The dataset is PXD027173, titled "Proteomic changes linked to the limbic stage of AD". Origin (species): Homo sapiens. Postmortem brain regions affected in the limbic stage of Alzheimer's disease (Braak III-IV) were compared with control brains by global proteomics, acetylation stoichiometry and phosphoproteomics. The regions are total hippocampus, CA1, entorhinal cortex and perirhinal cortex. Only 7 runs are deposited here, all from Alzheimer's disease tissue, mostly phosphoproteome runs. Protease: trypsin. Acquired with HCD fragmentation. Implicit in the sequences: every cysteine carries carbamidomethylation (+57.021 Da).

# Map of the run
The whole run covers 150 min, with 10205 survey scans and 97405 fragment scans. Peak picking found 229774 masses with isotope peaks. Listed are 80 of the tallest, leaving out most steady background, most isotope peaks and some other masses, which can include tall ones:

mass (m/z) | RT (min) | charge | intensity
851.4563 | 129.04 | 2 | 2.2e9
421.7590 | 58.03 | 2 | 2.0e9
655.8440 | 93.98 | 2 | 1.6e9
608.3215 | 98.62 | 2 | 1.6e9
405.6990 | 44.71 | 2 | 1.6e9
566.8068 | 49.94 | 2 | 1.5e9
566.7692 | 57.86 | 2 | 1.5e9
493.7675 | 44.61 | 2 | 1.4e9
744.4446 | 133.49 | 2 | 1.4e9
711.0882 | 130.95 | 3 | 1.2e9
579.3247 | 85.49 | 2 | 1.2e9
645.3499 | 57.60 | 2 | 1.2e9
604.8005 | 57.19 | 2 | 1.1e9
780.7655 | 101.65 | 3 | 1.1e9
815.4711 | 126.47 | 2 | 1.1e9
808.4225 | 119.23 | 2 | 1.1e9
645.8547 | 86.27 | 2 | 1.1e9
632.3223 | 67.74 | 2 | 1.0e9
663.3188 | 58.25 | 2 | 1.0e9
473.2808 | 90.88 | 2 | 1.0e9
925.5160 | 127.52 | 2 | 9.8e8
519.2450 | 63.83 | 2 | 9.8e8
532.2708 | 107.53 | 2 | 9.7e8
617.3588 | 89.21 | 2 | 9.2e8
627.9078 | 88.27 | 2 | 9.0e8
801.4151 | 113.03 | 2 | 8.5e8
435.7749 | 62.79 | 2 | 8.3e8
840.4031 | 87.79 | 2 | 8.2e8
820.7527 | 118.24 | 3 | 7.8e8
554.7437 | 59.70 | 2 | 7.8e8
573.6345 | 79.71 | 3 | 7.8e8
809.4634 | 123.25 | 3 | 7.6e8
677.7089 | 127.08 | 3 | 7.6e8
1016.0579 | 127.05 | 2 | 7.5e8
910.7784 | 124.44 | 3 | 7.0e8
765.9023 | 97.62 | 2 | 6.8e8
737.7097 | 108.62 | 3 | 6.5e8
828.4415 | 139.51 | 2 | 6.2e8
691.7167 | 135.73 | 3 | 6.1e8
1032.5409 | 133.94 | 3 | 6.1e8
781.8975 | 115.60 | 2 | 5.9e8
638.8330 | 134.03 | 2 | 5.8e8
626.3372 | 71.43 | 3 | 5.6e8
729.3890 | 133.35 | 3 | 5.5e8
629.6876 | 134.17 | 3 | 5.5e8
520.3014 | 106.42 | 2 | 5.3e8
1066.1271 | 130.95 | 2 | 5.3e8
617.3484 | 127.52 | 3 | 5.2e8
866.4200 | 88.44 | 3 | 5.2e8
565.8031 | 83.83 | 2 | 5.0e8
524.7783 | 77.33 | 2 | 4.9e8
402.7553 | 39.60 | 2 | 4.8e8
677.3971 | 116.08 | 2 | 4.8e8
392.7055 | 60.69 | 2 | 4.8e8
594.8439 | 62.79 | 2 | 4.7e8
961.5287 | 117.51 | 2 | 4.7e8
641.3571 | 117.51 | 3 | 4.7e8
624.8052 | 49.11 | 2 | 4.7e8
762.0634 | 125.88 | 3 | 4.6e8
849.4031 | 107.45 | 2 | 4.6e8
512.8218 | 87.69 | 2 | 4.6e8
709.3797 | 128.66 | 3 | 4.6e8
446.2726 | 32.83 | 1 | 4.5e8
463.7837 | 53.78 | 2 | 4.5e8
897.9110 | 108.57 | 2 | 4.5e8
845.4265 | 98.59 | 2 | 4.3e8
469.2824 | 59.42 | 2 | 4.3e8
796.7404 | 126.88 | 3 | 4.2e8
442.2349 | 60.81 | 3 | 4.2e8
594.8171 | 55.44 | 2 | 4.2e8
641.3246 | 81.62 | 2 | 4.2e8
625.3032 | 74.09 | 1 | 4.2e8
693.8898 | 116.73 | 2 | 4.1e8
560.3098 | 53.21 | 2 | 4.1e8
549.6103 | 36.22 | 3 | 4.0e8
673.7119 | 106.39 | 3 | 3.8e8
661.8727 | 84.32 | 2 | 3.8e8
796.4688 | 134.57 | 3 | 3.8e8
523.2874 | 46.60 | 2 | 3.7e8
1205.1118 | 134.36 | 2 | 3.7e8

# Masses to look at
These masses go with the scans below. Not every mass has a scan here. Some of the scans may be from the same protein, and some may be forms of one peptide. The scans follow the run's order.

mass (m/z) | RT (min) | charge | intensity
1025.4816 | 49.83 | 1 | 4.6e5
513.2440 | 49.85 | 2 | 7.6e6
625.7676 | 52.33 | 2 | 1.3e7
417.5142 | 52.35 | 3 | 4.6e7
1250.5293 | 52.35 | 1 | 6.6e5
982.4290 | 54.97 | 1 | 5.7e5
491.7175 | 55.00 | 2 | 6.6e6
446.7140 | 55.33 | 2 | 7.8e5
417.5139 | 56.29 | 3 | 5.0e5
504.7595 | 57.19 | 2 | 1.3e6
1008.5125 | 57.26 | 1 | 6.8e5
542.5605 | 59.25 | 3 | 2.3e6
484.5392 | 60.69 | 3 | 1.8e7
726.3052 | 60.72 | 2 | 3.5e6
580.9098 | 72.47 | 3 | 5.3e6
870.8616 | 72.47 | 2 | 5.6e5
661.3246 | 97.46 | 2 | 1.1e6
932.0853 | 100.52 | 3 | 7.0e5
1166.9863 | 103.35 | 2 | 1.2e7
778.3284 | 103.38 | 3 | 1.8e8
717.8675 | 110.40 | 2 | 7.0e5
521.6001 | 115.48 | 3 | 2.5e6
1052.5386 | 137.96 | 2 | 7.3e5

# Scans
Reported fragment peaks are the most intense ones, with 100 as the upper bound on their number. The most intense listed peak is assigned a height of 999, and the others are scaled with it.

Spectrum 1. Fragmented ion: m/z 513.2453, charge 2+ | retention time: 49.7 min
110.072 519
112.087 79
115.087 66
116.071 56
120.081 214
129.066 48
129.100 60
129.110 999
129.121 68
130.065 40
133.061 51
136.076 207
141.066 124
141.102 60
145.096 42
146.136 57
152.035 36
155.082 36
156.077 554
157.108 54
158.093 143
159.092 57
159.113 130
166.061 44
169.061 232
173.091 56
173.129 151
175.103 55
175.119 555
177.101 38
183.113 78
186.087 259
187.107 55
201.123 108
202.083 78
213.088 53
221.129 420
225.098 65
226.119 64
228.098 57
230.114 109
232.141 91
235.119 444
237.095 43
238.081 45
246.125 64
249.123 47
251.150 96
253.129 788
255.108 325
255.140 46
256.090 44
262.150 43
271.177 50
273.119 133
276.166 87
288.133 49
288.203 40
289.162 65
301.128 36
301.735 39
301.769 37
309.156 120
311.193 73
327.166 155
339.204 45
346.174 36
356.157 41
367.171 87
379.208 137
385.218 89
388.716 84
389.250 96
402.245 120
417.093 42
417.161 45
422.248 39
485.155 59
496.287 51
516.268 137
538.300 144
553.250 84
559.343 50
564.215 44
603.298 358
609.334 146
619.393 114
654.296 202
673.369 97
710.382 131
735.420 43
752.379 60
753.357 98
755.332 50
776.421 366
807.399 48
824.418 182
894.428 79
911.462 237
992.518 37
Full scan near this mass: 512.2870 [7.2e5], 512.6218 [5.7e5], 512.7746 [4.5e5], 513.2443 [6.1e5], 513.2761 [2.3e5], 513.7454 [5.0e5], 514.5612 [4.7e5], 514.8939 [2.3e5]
Best hit: ANSVTWNPH
Posterior probability: 0.99
Competing matches: n/a
Fragment matches:
- 110.072: imm H
- 156.077: y1
- 158.093: a2
- 159.092: imm W
- 169.061: b2-NH3
- 186.087: b2
- 235.119: y2-H2O
- 253.129: y2
- 255.108: b3-H2O
- 256.090: b3-NH3
- 273.119: b3
- 367.171: y3
- 553.250: y4
- 654.296: y5
- 753.357: y6

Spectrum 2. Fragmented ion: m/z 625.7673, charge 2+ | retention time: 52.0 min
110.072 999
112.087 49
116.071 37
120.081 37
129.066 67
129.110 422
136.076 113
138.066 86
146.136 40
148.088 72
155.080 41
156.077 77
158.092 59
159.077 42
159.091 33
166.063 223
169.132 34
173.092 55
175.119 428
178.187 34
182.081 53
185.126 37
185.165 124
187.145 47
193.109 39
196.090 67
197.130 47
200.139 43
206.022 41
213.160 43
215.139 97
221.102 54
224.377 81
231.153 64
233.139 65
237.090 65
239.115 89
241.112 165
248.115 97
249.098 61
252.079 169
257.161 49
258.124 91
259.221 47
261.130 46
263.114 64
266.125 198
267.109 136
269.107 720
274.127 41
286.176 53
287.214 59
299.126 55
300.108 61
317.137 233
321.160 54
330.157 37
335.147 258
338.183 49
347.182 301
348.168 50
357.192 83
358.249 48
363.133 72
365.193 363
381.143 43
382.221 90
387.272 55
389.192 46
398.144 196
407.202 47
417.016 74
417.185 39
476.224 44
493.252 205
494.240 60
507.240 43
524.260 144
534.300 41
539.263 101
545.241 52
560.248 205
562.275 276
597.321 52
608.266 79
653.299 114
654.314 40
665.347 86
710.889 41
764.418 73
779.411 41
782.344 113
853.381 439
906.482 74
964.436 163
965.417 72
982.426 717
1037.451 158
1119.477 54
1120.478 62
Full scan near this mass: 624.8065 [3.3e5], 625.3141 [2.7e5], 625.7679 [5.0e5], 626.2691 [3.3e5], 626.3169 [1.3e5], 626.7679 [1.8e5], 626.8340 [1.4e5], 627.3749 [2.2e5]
Best hit: MHEAEEWYR
Posterior probability: 0.99
Competing matches: n/a
Fragment matches:
- 110.072: imm H
- 112.087: imm R-NH3
- 136.076: imm Y
- 158.092: y1-NH3
- 159.091: imm W
- 175.119: y1
- 241.112: a2
- 269.107: b2
- 321.160: y2-NH3
- 338.183: y2
- 398.144: b3
- 507.240: y3-NH3
- 524.260: y3
- 560.248: y8^2+
- 653.299: y4
- 782.344: y5
- 853.381: y6
- 982.426: y7
- 1119.477: y8
- 1120.478: y8 isotope

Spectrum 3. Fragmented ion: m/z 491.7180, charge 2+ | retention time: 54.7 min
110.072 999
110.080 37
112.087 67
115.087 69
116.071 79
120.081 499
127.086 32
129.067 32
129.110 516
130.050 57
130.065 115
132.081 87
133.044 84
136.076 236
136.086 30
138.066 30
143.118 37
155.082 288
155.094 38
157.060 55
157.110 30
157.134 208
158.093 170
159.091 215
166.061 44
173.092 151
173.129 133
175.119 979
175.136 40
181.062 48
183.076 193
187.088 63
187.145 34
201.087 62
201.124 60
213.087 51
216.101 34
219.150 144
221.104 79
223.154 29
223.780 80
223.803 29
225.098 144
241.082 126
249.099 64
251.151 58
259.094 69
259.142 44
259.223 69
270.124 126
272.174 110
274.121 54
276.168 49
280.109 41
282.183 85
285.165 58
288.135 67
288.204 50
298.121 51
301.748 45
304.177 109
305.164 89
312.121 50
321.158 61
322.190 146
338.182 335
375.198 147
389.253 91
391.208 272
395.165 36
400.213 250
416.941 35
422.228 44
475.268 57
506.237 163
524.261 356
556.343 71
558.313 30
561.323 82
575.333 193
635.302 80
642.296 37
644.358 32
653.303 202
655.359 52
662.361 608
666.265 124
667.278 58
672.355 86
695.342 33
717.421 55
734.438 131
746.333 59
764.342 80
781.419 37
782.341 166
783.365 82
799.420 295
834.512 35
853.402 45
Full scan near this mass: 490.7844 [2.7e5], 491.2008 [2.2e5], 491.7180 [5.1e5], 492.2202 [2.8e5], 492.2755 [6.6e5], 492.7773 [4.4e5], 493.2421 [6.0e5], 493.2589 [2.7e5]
Relative to scan 2, the neutral mass is about 268.10 Da lighter. Shared peaks include scan 2's y1, y2, y3, y4 and y5.
Best hit: EAEEWYR
Posterior probability: 0.98
Competing matches: n/a
Fragment matches:
- 112.087: imm R-NH3
- 136.076: imm Y
- 157.110: y1-H2O
- 158.093: y1-NH3
- 159.091: imm W
- 173.092: a2
- 175.119: y1
- 183.076: b2-H2O
- 201.087: b2
- 312.121: b3-H2O
- 321.158: y2-NH3
- 338.182: y2
- 524.261: y3
- 653.303: y4
- 764.342: y5-H2O
- 782.341: y5

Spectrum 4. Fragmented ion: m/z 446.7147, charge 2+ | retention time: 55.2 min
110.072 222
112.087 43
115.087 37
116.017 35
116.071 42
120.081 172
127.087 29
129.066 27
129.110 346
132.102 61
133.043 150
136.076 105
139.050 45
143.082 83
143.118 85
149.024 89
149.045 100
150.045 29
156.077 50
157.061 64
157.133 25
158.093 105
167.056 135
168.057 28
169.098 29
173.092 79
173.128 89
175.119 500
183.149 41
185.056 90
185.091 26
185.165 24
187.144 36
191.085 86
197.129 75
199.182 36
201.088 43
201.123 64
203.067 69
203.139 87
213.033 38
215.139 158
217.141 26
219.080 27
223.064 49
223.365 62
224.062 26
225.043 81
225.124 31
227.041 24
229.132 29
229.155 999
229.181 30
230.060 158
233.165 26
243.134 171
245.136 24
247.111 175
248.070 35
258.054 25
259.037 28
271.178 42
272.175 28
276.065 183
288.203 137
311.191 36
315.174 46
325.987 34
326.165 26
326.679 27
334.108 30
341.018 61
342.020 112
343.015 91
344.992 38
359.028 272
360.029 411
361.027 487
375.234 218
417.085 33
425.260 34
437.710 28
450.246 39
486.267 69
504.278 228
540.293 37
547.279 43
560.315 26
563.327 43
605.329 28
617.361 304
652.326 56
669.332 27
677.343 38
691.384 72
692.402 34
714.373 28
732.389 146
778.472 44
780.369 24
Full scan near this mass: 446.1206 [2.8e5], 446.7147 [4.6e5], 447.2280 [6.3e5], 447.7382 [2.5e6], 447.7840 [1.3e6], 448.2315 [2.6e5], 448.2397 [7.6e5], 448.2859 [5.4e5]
Best hit: CDLESLR
Posterior probability: 0.99
Competing matches: n/a
Fragment matches:
- 112.087: imm R-NH3
- 133.043: a1
- 158.093: y1-NH3
- 175.119: y1
- 248.070: a2
- 258.054: b2-H2O
- 271.178: y2-NH3
- 276.065: b2
- 288.203: y2
- 375.234: y3
- 437.710: prec-H2O^2+
- 486.267: y4-H2O
- 504.278: y4
- 617.361: y5
- 714.373: y6-H2O
- 732.389: y6

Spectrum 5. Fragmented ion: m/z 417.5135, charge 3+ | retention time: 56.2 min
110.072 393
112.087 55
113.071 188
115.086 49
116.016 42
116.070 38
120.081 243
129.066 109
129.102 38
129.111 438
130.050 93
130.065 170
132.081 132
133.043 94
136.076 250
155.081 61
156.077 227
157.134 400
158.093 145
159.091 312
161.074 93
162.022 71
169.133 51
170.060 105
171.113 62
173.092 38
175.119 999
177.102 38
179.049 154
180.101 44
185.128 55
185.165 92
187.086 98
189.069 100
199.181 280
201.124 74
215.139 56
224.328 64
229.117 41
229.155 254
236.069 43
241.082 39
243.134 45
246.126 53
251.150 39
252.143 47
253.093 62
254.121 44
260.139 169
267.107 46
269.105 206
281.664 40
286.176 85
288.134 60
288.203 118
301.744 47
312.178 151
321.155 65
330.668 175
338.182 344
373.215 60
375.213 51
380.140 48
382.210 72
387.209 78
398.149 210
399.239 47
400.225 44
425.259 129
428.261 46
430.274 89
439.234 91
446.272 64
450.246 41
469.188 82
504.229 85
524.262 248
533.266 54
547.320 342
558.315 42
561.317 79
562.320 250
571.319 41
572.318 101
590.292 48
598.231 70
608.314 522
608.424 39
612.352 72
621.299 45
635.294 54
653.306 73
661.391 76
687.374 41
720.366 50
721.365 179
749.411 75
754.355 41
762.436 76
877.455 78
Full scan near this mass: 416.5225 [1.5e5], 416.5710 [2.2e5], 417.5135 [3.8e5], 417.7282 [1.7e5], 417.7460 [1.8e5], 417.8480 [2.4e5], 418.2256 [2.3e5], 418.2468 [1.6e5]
Same neutral mass as scan 2, at another charge, but 4 min later. Recurring here: scan 2's b2, b3, y1, y2, y3 and y4.
Best hit: MHEAEEWYR
Posterior probability: 0.99
Competing matches: n/a
Fragment matches:
- 110.072: imm H
- 112.087: imm R-NH3
- 136.076: imm Y
- 158.093: y1-NH3
- 159.091: imm W
- 175.119: y1
- 254.121: y3-NH3^2+
- 269.105: b2
- 321.155: y2-NH3
- 338.182: y2
- 380.140: b3-H2O
- 398.149: b3
- 469.188: b4
- 524.262: y3
- 598.231: b5
- 635.294: y4-H2O
- 653.306: y4

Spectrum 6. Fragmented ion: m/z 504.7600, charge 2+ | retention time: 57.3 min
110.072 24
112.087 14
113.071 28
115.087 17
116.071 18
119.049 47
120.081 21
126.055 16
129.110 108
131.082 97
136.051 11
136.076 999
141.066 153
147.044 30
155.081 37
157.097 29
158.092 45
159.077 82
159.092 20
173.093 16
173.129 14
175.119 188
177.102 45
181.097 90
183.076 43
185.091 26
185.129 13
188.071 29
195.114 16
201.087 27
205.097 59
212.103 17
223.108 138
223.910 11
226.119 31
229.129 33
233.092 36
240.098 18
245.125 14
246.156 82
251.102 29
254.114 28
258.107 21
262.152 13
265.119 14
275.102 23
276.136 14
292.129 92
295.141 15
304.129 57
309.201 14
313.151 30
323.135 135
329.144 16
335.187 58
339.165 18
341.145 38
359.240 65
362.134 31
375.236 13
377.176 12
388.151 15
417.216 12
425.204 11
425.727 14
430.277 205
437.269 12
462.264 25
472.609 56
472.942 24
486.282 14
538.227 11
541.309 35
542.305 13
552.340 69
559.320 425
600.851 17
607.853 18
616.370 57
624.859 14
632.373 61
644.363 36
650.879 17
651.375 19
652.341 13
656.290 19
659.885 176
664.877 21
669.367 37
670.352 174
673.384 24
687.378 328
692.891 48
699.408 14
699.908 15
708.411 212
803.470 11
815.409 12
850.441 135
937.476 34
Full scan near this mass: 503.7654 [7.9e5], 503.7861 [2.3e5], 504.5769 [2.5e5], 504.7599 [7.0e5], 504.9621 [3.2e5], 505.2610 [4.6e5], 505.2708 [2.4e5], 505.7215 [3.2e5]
Best hit: ASYQEALAR
Posterior probability: 0.99
Competing matches: n/a
Fragment matches:
- 112.087: imm R-NH3
- 131.082: a2
- 136.076: imm Y
- 141.066: b2-H2O
- 158.092: y1-NH3
- 159.077: b2
- 173.093: internal EA-CO
- 175.119: y1
- 183.076: internal EA-H2O
- 185.129: internal AL
- 201.087: internal EA
- 223.108: internal SY-CO
- 229.129: y2-NH3
- 233.092: internal SY-H2O
- 240.098: internal QE-H2O
- 246.156: y2
- 251.102: internal SY
- 258.107: internal QE
- 292.129: internal YQ
- 304.129: b3-H2O
- 329.144: internal QEA
- 335.187: y6-H2O^2+
- 359.240: y3
- 425.727: y7^2+
- 430.277: y4
- 541.309: y5-H2O
- 559.320: y5
- 669.367: y6-H2O
- 670.352: y6-NH3
- 687.378: y6
- 850.441: y7
- 937.476: y8

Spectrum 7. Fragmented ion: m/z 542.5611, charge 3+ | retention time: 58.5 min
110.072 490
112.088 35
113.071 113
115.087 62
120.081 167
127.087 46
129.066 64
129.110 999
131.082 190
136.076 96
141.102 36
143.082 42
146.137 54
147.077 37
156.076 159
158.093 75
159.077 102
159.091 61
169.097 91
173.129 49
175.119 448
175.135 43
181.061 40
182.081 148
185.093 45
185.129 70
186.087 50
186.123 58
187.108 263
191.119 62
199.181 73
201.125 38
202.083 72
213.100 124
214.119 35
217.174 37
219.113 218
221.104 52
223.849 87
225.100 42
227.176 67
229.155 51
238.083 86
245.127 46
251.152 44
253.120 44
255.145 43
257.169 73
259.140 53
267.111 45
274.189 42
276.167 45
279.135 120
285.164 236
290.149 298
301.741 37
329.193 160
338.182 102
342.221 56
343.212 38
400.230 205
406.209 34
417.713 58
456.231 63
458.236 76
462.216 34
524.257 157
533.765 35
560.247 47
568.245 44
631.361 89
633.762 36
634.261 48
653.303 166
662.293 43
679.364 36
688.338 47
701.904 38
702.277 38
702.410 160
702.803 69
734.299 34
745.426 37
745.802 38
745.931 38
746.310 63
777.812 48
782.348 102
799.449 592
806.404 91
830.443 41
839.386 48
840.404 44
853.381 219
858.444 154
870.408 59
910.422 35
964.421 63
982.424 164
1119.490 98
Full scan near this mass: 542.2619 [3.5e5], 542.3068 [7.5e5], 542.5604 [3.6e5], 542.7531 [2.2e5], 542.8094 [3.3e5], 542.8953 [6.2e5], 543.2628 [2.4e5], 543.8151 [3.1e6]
Compared with scan 2, this peptide measures about 375.14 Da heavier. The peaks in common include that scan's y2, y3, y4, y5, y6, y7, y8 and y8^2+.
Best hit: ASSNM(+15.99)HEAEEWYR
Posterior probability: 0.99
Competing matches: n/a
Fragment matches:
- 110.072: imm H
- 112.088: imm R-NH3
- 131.082: a2
- 136.076: imm Y
- 158.093: y1-NH3
- 159.077: b2
- 159.091: imm W
- 175.119: y1
- 338.182: y2
- 524.257: y3
- 560.247: y8^2+
- 633.762: y9^2+
- 634.261: y9^2+ isotope
- 653.303: y4
- 734.299: y11^2+
- 777.812: y12^2+
- 782.348: y5
- 853.381: y6
- 964.421: y7-H2O
- 982.424: y7
- 1119.490: y8

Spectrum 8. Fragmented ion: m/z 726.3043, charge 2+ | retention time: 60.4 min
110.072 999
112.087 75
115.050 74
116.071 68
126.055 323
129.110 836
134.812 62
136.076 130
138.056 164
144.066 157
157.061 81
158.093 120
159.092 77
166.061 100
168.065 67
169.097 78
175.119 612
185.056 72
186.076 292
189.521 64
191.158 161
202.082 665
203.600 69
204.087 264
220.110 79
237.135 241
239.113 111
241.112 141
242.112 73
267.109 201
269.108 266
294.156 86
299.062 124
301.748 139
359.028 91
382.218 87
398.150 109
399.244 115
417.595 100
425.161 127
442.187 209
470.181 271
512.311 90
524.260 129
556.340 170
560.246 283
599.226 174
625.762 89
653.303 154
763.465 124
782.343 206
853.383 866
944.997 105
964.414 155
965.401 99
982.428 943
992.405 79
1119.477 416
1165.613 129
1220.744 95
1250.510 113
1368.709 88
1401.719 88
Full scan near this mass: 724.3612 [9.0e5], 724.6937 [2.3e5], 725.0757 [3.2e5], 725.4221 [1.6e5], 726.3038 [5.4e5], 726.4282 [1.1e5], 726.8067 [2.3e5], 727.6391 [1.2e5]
Compared with scan 2, the neutral mass is about 201.07 Da heavier. Shared peaks include scan 2's y1, y3, y4, y5, y6, y7, y8 and y8^2+. Shifted by that mass: scan 2's b2 to 470.181 (b4 here), b3 to 599.226 (b5 here).
Best hit: SNMHEAEEWYR
Posterior probability: 0.99
Competing matches: n/a
Fragment matches:
- 110.072: imm H
- 112.087: imm R-NH3
- 136.076: imm Y
- 158.093: y1-NH3
- 159.092: imm W
- 175.119: y1
- 185.056: b2-NH3
- 202.082: b2
- 239.113: internal HE-CO
- 241.112: internal MH-CO
- 267.109: internal HE
- 269.108: internal MH
- 398.150: internal MHE
- 442.187: a4
- 470.181: b4
- 524.260: y3
- 560.246: y8^2+
- 599.226: b5
- 625.762: y9^2+
- 653.303: y4
- 782.343: y5
- 853.383: y6
- 964.414: y7-H2O
- 965.401: y7-NH3
- 982.428: y7
- 1119.477: y8
- 1250.510: y9

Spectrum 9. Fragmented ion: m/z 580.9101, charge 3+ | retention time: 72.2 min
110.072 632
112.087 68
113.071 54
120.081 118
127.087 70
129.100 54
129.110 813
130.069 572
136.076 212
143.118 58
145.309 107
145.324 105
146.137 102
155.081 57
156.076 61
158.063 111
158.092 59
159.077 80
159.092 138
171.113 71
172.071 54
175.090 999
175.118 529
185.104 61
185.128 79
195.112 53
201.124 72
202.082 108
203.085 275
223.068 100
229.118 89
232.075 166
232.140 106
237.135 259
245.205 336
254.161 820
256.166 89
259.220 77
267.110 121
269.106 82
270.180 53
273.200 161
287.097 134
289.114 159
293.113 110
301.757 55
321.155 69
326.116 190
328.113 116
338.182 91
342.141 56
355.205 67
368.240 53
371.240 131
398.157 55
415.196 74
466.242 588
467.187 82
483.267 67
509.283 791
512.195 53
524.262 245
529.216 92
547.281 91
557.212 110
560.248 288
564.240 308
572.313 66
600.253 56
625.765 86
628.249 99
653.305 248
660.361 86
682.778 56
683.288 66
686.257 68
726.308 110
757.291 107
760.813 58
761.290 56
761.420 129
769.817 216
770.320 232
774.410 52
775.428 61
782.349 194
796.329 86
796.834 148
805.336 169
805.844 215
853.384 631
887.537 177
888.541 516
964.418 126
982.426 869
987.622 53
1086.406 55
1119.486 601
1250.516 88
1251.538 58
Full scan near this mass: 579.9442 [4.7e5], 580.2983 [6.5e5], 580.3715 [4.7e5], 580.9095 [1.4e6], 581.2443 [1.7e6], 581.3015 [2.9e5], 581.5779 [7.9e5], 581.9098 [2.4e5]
Against scan 8, the neutral mass is about 289.11 Da heavier. Recurring here: that scan's y4, y5, y6, y7, y8, y8^2+, y9 and y9^2+.
Best hit: MASSNMHEAEEWYR
Posterior probability: 0.99
Competing matches: n/a
Fragment matches:
- 110.072: imm H
- 112.087: imm R-NH3
- 136.076: imm Y
- 158.092: y1-NH3
- 159.092: imm W
- 175.090: a2
- 175.118: y1
- 203.085: b2
- 289.114: internal SSN
- 321.155: y2-NH3
- 338.182: y2
- 467.187: internal HEAE
- 512.195: internal NMHE
- 524.262: y3
- 560.248: y8^2+
- 625.765: y9^2+
- 653.305: y4
- 682.778: y10^2+
- 726.308: y11^2+
- 760.813: y12-H2O^2+
- 769.817: y12^2+
- 770.320: y12^2+ isotope
- 782.349: y5
- 796.329: y13-H2O^2+
- 796.834: y13-NH3^2+
- 805.336: y13^2+
- 805.844: y13^2+ isotope
- 853.384: y6
- 964.418: y7-H2O
- 982.426: y7
- 1119.486: y8
- 1250.516: y9

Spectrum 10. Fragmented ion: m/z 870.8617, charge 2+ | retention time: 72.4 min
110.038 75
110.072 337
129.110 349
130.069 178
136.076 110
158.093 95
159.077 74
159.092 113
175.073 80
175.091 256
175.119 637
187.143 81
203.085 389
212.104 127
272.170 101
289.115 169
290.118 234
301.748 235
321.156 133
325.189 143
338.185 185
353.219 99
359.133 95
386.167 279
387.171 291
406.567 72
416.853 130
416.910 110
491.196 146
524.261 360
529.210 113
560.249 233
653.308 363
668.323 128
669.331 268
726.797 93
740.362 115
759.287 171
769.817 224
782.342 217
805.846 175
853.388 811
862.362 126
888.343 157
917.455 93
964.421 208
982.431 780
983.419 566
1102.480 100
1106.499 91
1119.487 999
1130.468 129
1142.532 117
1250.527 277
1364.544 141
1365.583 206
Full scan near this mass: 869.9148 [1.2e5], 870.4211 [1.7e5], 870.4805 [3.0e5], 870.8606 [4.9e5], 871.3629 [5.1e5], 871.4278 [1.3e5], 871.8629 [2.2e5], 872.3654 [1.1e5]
Same neutral mass as scan 9, at another charge and at about the same time. Shared peaks include scan 9's y4, y5, y6, y7, y8, y8^2+, y9 and y12^2+.
Best hit: MASSNMHEAEEWYR
Posterior probability: 0.99
Competing matches: n/a
Fragment matches:
- 110.072: imm H
- 136.076: imm Y
- 158.093: y1-NH3
- 159.077: internal AS
- 159.092: imm W
- 175.073: internal SS
- 175.091: a2
- 175.119: y1
- 203.085: b2
- 289.115: internal SSN
- 290.118: b3
- 321.156: y2-NH3
- 338.185: y2
- 359.133: b4-H2O
- 491.196: b5
- 524.261: y3
- 560.249: y8^2+
- 653.308: y4
- 759.287: b7
- 769.817: y12^2+
- 782.342: y5
- 853.388: y6
- 862.362: prec-NH3^2+
- 888.343: b8
- 964.421: y7-H2O
- 982.431: y7
- 1102.480: y8-NH3
- 1119.487: y8
- 1250.527: y9
- 1364.544: y10

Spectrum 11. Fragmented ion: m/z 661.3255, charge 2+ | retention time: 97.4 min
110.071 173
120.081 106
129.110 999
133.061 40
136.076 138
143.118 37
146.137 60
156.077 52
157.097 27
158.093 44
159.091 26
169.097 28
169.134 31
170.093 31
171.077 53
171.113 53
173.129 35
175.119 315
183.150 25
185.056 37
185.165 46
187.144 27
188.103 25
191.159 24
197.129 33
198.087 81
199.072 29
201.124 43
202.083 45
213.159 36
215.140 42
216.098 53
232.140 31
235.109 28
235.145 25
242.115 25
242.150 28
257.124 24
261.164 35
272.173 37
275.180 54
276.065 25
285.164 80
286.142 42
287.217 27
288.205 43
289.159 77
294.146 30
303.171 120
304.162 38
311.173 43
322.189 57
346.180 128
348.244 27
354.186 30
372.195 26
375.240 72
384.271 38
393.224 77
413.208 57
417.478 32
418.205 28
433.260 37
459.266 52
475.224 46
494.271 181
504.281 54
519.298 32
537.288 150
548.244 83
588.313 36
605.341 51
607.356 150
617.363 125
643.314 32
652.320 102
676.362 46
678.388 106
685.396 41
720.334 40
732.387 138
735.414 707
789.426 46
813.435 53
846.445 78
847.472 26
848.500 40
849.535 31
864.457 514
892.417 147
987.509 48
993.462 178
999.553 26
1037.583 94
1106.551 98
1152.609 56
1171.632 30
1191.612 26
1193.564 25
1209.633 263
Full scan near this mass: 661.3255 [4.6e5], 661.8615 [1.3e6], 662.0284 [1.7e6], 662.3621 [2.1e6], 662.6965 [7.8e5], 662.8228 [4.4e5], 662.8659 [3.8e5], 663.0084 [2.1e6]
Against scan 4, this peptide measures about 429.22 Da heavier. The peaks in common include that scan's y1, y2, y3, y4, y5 and y6.
Best hit: QSLTCDLESLR
Posterior probability: 0.99
Competing matches: n/a
Fragment matches:
- 158.093: y1-NH3
- 175.119: y1
- 188.103: a2
- 198.087: b2-H2O
- 199.072: b2-NH3
- 216.098: b2
- 288.205: y2
- 311.173: b3-H2O
- 375.240: y3
- 413.208: b4-NH3
- 504.281: y4
- 617.363: y5
- 652.320: prec-H2O^2+
- 732.387: y6
- 892.417: y7
- 993.462: y8
- 1106.551: y9
- 1193.564: y10

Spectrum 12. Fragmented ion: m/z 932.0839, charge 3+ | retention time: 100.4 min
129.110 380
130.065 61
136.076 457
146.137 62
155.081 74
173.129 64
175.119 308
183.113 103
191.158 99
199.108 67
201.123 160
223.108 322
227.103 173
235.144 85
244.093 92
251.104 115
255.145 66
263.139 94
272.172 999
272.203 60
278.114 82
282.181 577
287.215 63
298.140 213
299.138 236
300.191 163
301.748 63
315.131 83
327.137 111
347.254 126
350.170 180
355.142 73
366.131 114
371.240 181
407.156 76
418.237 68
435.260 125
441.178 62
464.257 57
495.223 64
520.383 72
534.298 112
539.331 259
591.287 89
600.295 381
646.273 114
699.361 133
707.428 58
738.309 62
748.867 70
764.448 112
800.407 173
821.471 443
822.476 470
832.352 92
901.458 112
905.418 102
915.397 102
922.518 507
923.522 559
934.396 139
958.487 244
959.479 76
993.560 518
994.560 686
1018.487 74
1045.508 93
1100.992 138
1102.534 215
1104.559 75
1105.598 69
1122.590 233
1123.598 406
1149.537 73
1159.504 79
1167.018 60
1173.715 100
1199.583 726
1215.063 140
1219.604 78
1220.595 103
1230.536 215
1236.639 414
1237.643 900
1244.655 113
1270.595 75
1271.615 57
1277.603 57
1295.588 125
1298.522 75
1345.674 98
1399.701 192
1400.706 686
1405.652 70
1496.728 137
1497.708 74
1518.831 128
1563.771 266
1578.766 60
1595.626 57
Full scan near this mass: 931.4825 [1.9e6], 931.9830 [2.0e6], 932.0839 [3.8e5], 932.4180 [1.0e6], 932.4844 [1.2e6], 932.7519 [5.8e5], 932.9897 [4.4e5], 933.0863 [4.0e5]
Best hit: SYDPPCPGHWTPEAPGSGTTCPGLPR
Posterior probability: 0.99
Competing matches: n/a
Fragment matches:
- 136.076: imm Y
- 175.119: y1
- 223.108: a2
- 251.104: b2
- 255.145: y2-NH3
- 272.172: y2
- 298.140: internal PEA
- 355.142: internal PPC
- 366.131: b3
- 539.331: y5
- 591.287: y12-H2O^2+
- 600.295: y12^2+
- 646.273: internal PPCPGH
- 699.361: y6
- 748.867: y15^2+
- 800.407: y7
- 901.458: y8
- 958.487: y9
- 1045.508: y10
- 1102.534: y11
- 1199.583: y12
- 1215.063: y23^2+
- 1298.522: b11
- 1496.728: y15

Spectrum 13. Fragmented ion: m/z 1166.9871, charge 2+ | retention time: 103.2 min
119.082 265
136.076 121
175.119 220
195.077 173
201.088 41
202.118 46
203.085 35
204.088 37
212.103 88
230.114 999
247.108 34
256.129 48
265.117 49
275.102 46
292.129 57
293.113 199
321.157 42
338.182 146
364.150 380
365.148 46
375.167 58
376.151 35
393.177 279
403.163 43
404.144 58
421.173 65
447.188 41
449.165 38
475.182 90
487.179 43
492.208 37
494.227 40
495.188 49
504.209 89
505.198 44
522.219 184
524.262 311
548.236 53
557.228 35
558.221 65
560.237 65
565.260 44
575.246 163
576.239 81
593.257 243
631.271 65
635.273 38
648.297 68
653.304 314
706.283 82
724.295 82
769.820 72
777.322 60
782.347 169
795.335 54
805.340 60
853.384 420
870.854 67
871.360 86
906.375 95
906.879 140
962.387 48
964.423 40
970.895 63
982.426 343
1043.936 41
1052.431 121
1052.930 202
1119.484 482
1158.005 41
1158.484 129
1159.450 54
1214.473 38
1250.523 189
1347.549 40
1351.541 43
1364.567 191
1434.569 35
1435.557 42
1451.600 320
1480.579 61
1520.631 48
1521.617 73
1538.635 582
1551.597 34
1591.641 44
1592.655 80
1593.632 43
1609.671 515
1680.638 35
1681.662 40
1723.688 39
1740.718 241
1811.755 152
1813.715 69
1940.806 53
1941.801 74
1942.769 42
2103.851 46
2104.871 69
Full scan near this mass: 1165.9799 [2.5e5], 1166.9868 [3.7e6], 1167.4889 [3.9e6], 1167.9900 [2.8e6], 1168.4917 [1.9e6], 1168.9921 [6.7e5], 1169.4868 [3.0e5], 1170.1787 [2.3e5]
Relative to scan 10, the neutral mass is about 592.25 Da heavier. Shared peaks include that scan's y4, y5, y6, y7, y8, y9, y10 and y12^2+. Shifted by that mass: scan 10's b2 to 795.335 (b7 here), b7 to 1351.541 (b12 here), b8 to 1480.579 (b13 here).
Best hit: TQYEAMASSNMHEAEEWYR
Posterior probability: 0.99
Competing matches: n/a
Fragment matches:
- 136.076: imm Y
- 175.119: y1
- 201.088: internal EA
- 202.118: a2
- 203.085: internal AM
- 212.103: b2-H2O
- 230.114: b2
- 265.117: internal YE-CO
- 275.102: internal YE-H2O
- 292.129: internal QY
- 293.113: internal YE
- 321.157: y2-NH3
- 338.182: y2
- 364.150: internal YEA
- 375.167: b3-H2O
- 376.151: b3-NH3
- 393.177: b3
- 403.163: internal EAMA
- 421.173: internal QYE
- 492.208: internal QYEA
- 494.227: a4
- 495.188: internal YEAM
- 504.209: b4-H2O
- 505.198: b4-NH3
- 522.219: b4
- 524.262: y3
- 565.260: a5
- 575.246: b5-H2O
- 593.257: b5
- 653.304: y4
- 706.283: b6-H2O
- 724.295: b6
- 769.820: y12^2+
- 777.322: b7-H2O
- 782.347: y5
- 795.335: b7
- 805.340: y13^2+
- 853.384: y6
- 870.854: y14^2+
- 871.360: y14^2+ isotope
- 906.375: y15^2+
- 906.879: y15^2+ isotope
- 962.387: y16-NH3^2+
- 964.423: y7-H2O
- 970.895: y16^2+
- 982.426: y7
- 1052.431: y17^2+
- 1052.930: y17^2+ isotope
- 1119.484: y8
- 1214.473: b11
- 1250.523: y9
- 1347.549: y10-NH3
- 1351.541: b12
- 1364.567: y10
- 1434.569: y11-NH3
- 1451.600: y11
- 1480.579: b13
- 1520.631: y12-H2O
- 1521.617: y12-NH3
- 1538.635: y12
- 1592.655: y13-NH3
- 1609.671: y13
- 1723.688: y14-NH3
- 1740.718: y14
- 1811.755: y15
- 1940.806: y16
- 1941.801: y16 isotope
- 2103.851: y17
- 2104.871: y17 isotope

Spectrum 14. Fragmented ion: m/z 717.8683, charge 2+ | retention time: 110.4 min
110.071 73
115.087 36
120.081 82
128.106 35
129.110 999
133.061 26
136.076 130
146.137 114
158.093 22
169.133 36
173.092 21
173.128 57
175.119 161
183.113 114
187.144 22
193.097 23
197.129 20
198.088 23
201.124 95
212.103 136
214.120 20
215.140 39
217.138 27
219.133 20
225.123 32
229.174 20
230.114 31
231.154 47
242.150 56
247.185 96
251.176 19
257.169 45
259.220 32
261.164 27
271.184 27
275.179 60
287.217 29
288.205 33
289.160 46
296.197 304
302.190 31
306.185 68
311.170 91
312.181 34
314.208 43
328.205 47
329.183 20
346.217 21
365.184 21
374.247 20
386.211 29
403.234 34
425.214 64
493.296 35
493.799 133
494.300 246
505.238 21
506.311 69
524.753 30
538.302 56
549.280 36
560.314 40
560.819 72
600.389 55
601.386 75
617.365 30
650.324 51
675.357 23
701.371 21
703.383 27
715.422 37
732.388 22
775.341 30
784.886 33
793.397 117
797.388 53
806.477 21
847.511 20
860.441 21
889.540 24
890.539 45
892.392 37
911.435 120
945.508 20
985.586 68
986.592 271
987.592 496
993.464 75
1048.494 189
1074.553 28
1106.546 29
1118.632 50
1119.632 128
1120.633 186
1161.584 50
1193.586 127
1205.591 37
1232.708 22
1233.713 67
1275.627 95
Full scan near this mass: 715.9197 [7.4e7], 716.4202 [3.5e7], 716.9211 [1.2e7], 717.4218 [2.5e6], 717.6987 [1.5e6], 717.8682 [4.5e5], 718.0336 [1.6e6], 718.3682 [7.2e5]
Against scan 11, this peptide measures about 113.09 Da heavier. Recurring here: that scan's y1, y2, y5, y6, y8, y9 and y10. Shifted by that mass: scan 11's b2 to 329.183 (b3 here).
Best hit: LQSLTCDLESLR
Posterior probability: 0.85
Competing matches: something else (0.15)
Fragment matches:
- 158.093: y1-NH3
- 175.119: y1
- 225.123: b2-NH3
- 242.150: b2
- 288.205: y2
- 311.170: b3-H2O
- 329.183: b3
- 617.365: y5
- 732.388: y6
- 993.464: y8
- 1106.546: y9
- 1193.586: y10

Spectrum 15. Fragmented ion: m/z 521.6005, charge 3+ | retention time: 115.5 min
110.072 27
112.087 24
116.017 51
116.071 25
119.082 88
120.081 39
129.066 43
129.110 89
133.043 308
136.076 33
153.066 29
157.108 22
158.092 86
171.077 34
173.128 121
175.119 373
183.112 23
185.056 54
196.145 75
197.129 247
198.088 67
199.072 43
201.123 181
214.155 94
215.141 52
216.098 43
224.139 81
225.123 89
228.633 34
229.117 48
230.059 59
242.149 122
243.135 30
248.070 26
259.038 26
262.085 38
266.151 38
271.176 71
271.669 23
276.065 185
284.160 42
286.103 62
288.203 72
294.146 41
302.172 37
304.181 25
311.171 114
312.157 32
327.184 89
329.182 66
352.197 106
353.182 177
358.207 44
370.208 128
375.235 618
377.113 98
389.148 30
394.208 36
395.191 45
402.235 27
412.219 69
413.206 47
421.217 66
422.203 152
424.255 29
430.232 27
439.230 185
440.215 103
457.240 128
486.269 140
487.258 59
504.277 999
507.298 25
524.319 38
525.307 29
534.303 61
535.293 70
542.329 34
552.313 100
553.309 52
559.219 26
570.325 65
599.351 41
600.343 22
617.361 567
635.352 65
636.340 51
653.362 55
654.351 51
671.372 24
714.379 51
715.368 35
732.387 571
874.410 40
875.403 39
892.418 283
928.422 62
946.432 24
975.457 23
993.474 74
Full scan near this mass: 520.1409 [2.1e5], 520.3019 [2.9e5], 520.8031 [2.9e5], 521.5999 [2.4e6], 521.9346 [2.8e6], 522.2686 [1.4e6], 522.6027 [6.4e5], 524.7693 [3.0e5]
Against scan 14, the neutral mass is about 128.06 Da heavier. The peaks in common include that scan's y1, y2, y5, y6 and y8. Moved by the same mass: scan 14's b2 to 370.208 (b3 here), b3 to 457.240 (b4 here).
Best hit: QLQSLTCDLESLR
Posterior probability: 0.99
Competing matches: n/a
Fragment matches:
- 112.087: imm R-NH3
- 133.043: imm C(cam)
- 157.108: y1-H2O
- 158.092: y1-NH3
- 173.128: internal SL-CO
- 175.119: y1
- 183.112: internal SL-H2O
- 197.129: internal LT-H2O
- 198.088: internal QS-H2O
- 201.123: internal SL
- 214.155: a2
- 215.141: internal LT
- 216.098: internal QS
- 224.139: b2-H2O
- 225.123: b2-NH3
- 229.117: internal DL
- 242.149: b2
- 243.135: internal LE
- 248.070: internal CD-CO
- 262.085: internal TC
- 271.176: y2-NH3
- 276.065: internal CD
- 284.160: internal SLT-H2O
- 288.203: y2
- 302.172: internal SLT
- 311.171: internal LQS-H2O
- 329.182: internal LQS
- 352.197: b3-H2O
- 353.182: b3-NH3
- 358.207: y3-NH3
- 370.208: b3
- 375.235: y3
- 377.113: internal TCD
- 389.148: internal CDL
- 430.232: internal QSLT
- 439.230: b4-H2O
- 440.215: b4-NH3
- 457.240: b4
- 486.269: y4-H2O
- 504.277: y4
- 542.329: a5
- 552.313: b5-H2O
- 570.325: b5
- 599.351: y5-H2O
- 617.361: y5
- 653.362: b6-H2O
- 654.351: b6-NH3
- 671.372: b6
- 714.379: y6-H2O
- 715.368: y6-NH3
- 732.387: y6
- 874.410: y7-H2O
- 892.418: y7
- 928.422: b8-H2O
- 946.432: b8
- 975.457: y8-H2O
- 993.474: y8

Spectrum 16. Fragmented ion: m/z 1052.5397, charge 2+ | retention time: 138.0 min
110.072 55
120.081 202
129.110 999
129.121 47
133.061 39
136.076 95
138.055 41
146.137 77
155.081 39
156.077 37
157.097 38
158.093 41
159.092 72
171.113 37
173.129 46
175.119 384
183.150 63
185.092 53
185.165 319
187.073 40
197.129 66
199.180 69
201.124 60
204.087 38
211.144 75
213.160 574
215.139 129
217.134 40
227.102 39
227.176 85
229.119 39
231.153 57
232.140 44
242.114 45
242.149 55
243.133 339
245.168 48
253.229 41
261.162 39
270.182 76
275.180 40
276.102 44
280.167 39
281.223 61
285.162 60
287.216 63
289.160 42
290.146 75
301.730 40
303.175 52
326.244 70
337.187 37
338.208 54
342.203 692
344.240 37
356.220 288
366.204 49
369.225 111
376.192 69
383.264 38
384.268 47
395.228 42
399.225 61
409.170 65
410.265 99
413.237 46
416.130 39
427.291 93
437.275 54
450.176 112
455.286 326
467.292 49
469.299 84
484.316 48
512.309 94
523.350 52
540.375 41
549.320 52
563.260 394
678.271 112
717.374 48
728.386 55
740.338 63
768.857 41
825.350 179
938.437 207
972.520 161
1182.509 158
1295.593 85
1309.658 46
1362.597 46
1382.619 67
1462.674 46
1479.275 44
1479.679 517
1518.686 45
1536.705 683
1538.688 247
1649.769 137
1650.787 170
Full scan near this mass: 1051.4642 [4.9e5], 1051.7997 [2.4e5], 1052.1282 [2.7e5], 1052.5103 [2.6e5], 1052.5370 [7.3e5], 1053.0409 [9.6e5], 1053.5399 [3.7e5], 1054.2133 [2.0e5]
Best hit: VLELLGPSLEDLFDLCDR
Posterior probability: 0.99
Competing matches: n/a
Fragment matches:
- 120.081: imm F
- 155.081: internal GP
- 157.097: internal PS-CO
- 158.093: y1-NH3
- 171.113: internal LG
- 173.129: internal SL-CO
- 175.119: y1
- 185.092: internal PS
- 185.165: a2
- 199.180: internal LL-CO
- 201.124: internal SL
- 213.160: b2
- 215.139: internal LE-CO
- 227.176: internal LL
- 229.119: internal DL
- 242.114: internal GPS
- 243.133: internal LE
- 290.146: y2
- 338.208: internal LEL-H2O
- 342.203: b3
- 356.220: internal LEL
- 413.237: internal ELLG
- 427.291: a4
- 437.275: b4-H2O
- 450.176: y3
- 455.286: b4
- 469.299: internal LELL
- 563.260: y4
- 740.338: y12^2+
- 768.857: y13^2+
- 825.350: y6
- 938.437: y7
- 1182.509: y9
- 1295.593: y10
- 1382.619: y11
- 1479.679: y12
- 1518.686: y13-H2O
- 1536.705: y13
- 1649.769: y14

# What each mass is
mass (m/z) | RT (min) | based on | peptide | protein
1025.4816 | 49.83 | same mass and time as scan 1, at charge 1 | ANSVTWNPH | GAD1 (or a close relative)
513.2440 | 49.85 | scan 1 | ANSVTWNPH | GAD1 (or a close relative)
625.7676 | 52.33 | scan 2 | MHEAEEWYR | GFAP
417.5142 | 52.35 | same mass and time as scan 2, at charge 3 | MHEAEEWYR | GFAP
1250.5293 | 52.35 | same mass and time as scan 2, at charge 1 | MHEAEEWYR | GFAP
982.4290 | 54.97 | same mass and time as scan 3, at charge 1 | EAEEWYR | GFAP
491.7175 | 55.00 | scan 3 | EAEEWYR | GFAP
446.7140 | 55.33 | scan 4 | CDLESLR | GFAP
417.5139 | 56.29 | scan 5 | MHEAEEWYR | GFAP
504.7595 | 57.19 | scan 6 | ASYQEALAR | GFAP
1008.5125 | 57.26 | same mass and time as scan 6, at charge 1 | ASYQEALAR | GFAP
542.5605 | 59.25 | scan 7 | ASSNM(+15.99)HEAEEWYR | GFAP
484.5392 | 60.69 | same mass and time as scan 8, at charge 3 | SNMHEAEEWYR | GFAP
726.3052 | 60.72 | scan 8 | SNMHEAEEWYR | GFAP
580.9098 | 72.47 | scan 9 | MASSNMHEAEEWYR | GFAP
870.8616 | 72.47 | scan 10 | MASSNMHEAEEWYR | GFAP
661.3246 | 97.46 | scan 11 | QSLTCDLESLR | GFAP
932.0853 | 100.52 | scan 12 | SYDPPCPGHWTPEAPGSGTTCPGLPR | NOL3
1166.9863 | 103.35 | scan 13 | TQYEAMASSNMHEAEEWYR | GFAP
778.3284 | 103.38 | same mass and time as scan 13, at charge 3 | TQYEAMASSNMHEAEEWYR | GFAP
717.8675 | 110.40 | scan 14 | LQSLTCDLESLR | GFAP
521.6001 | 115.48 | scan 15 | QLQSLTCDLESLR | GFAP
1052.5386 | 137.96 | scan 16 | VLELLGPSLEDLFDLCDR | CSNK1G1 (or a close relative)

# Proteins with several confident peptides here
- Scans 2, 3, 4, 5, 6, 7, 8, 9, 10, 11, 13, 14 and 15: 11 peptides of Glial fibrillary acidic protein (GFAP, P14136). These scans cover residues 240-258, 288-300 and 322-330 of its 432 residues.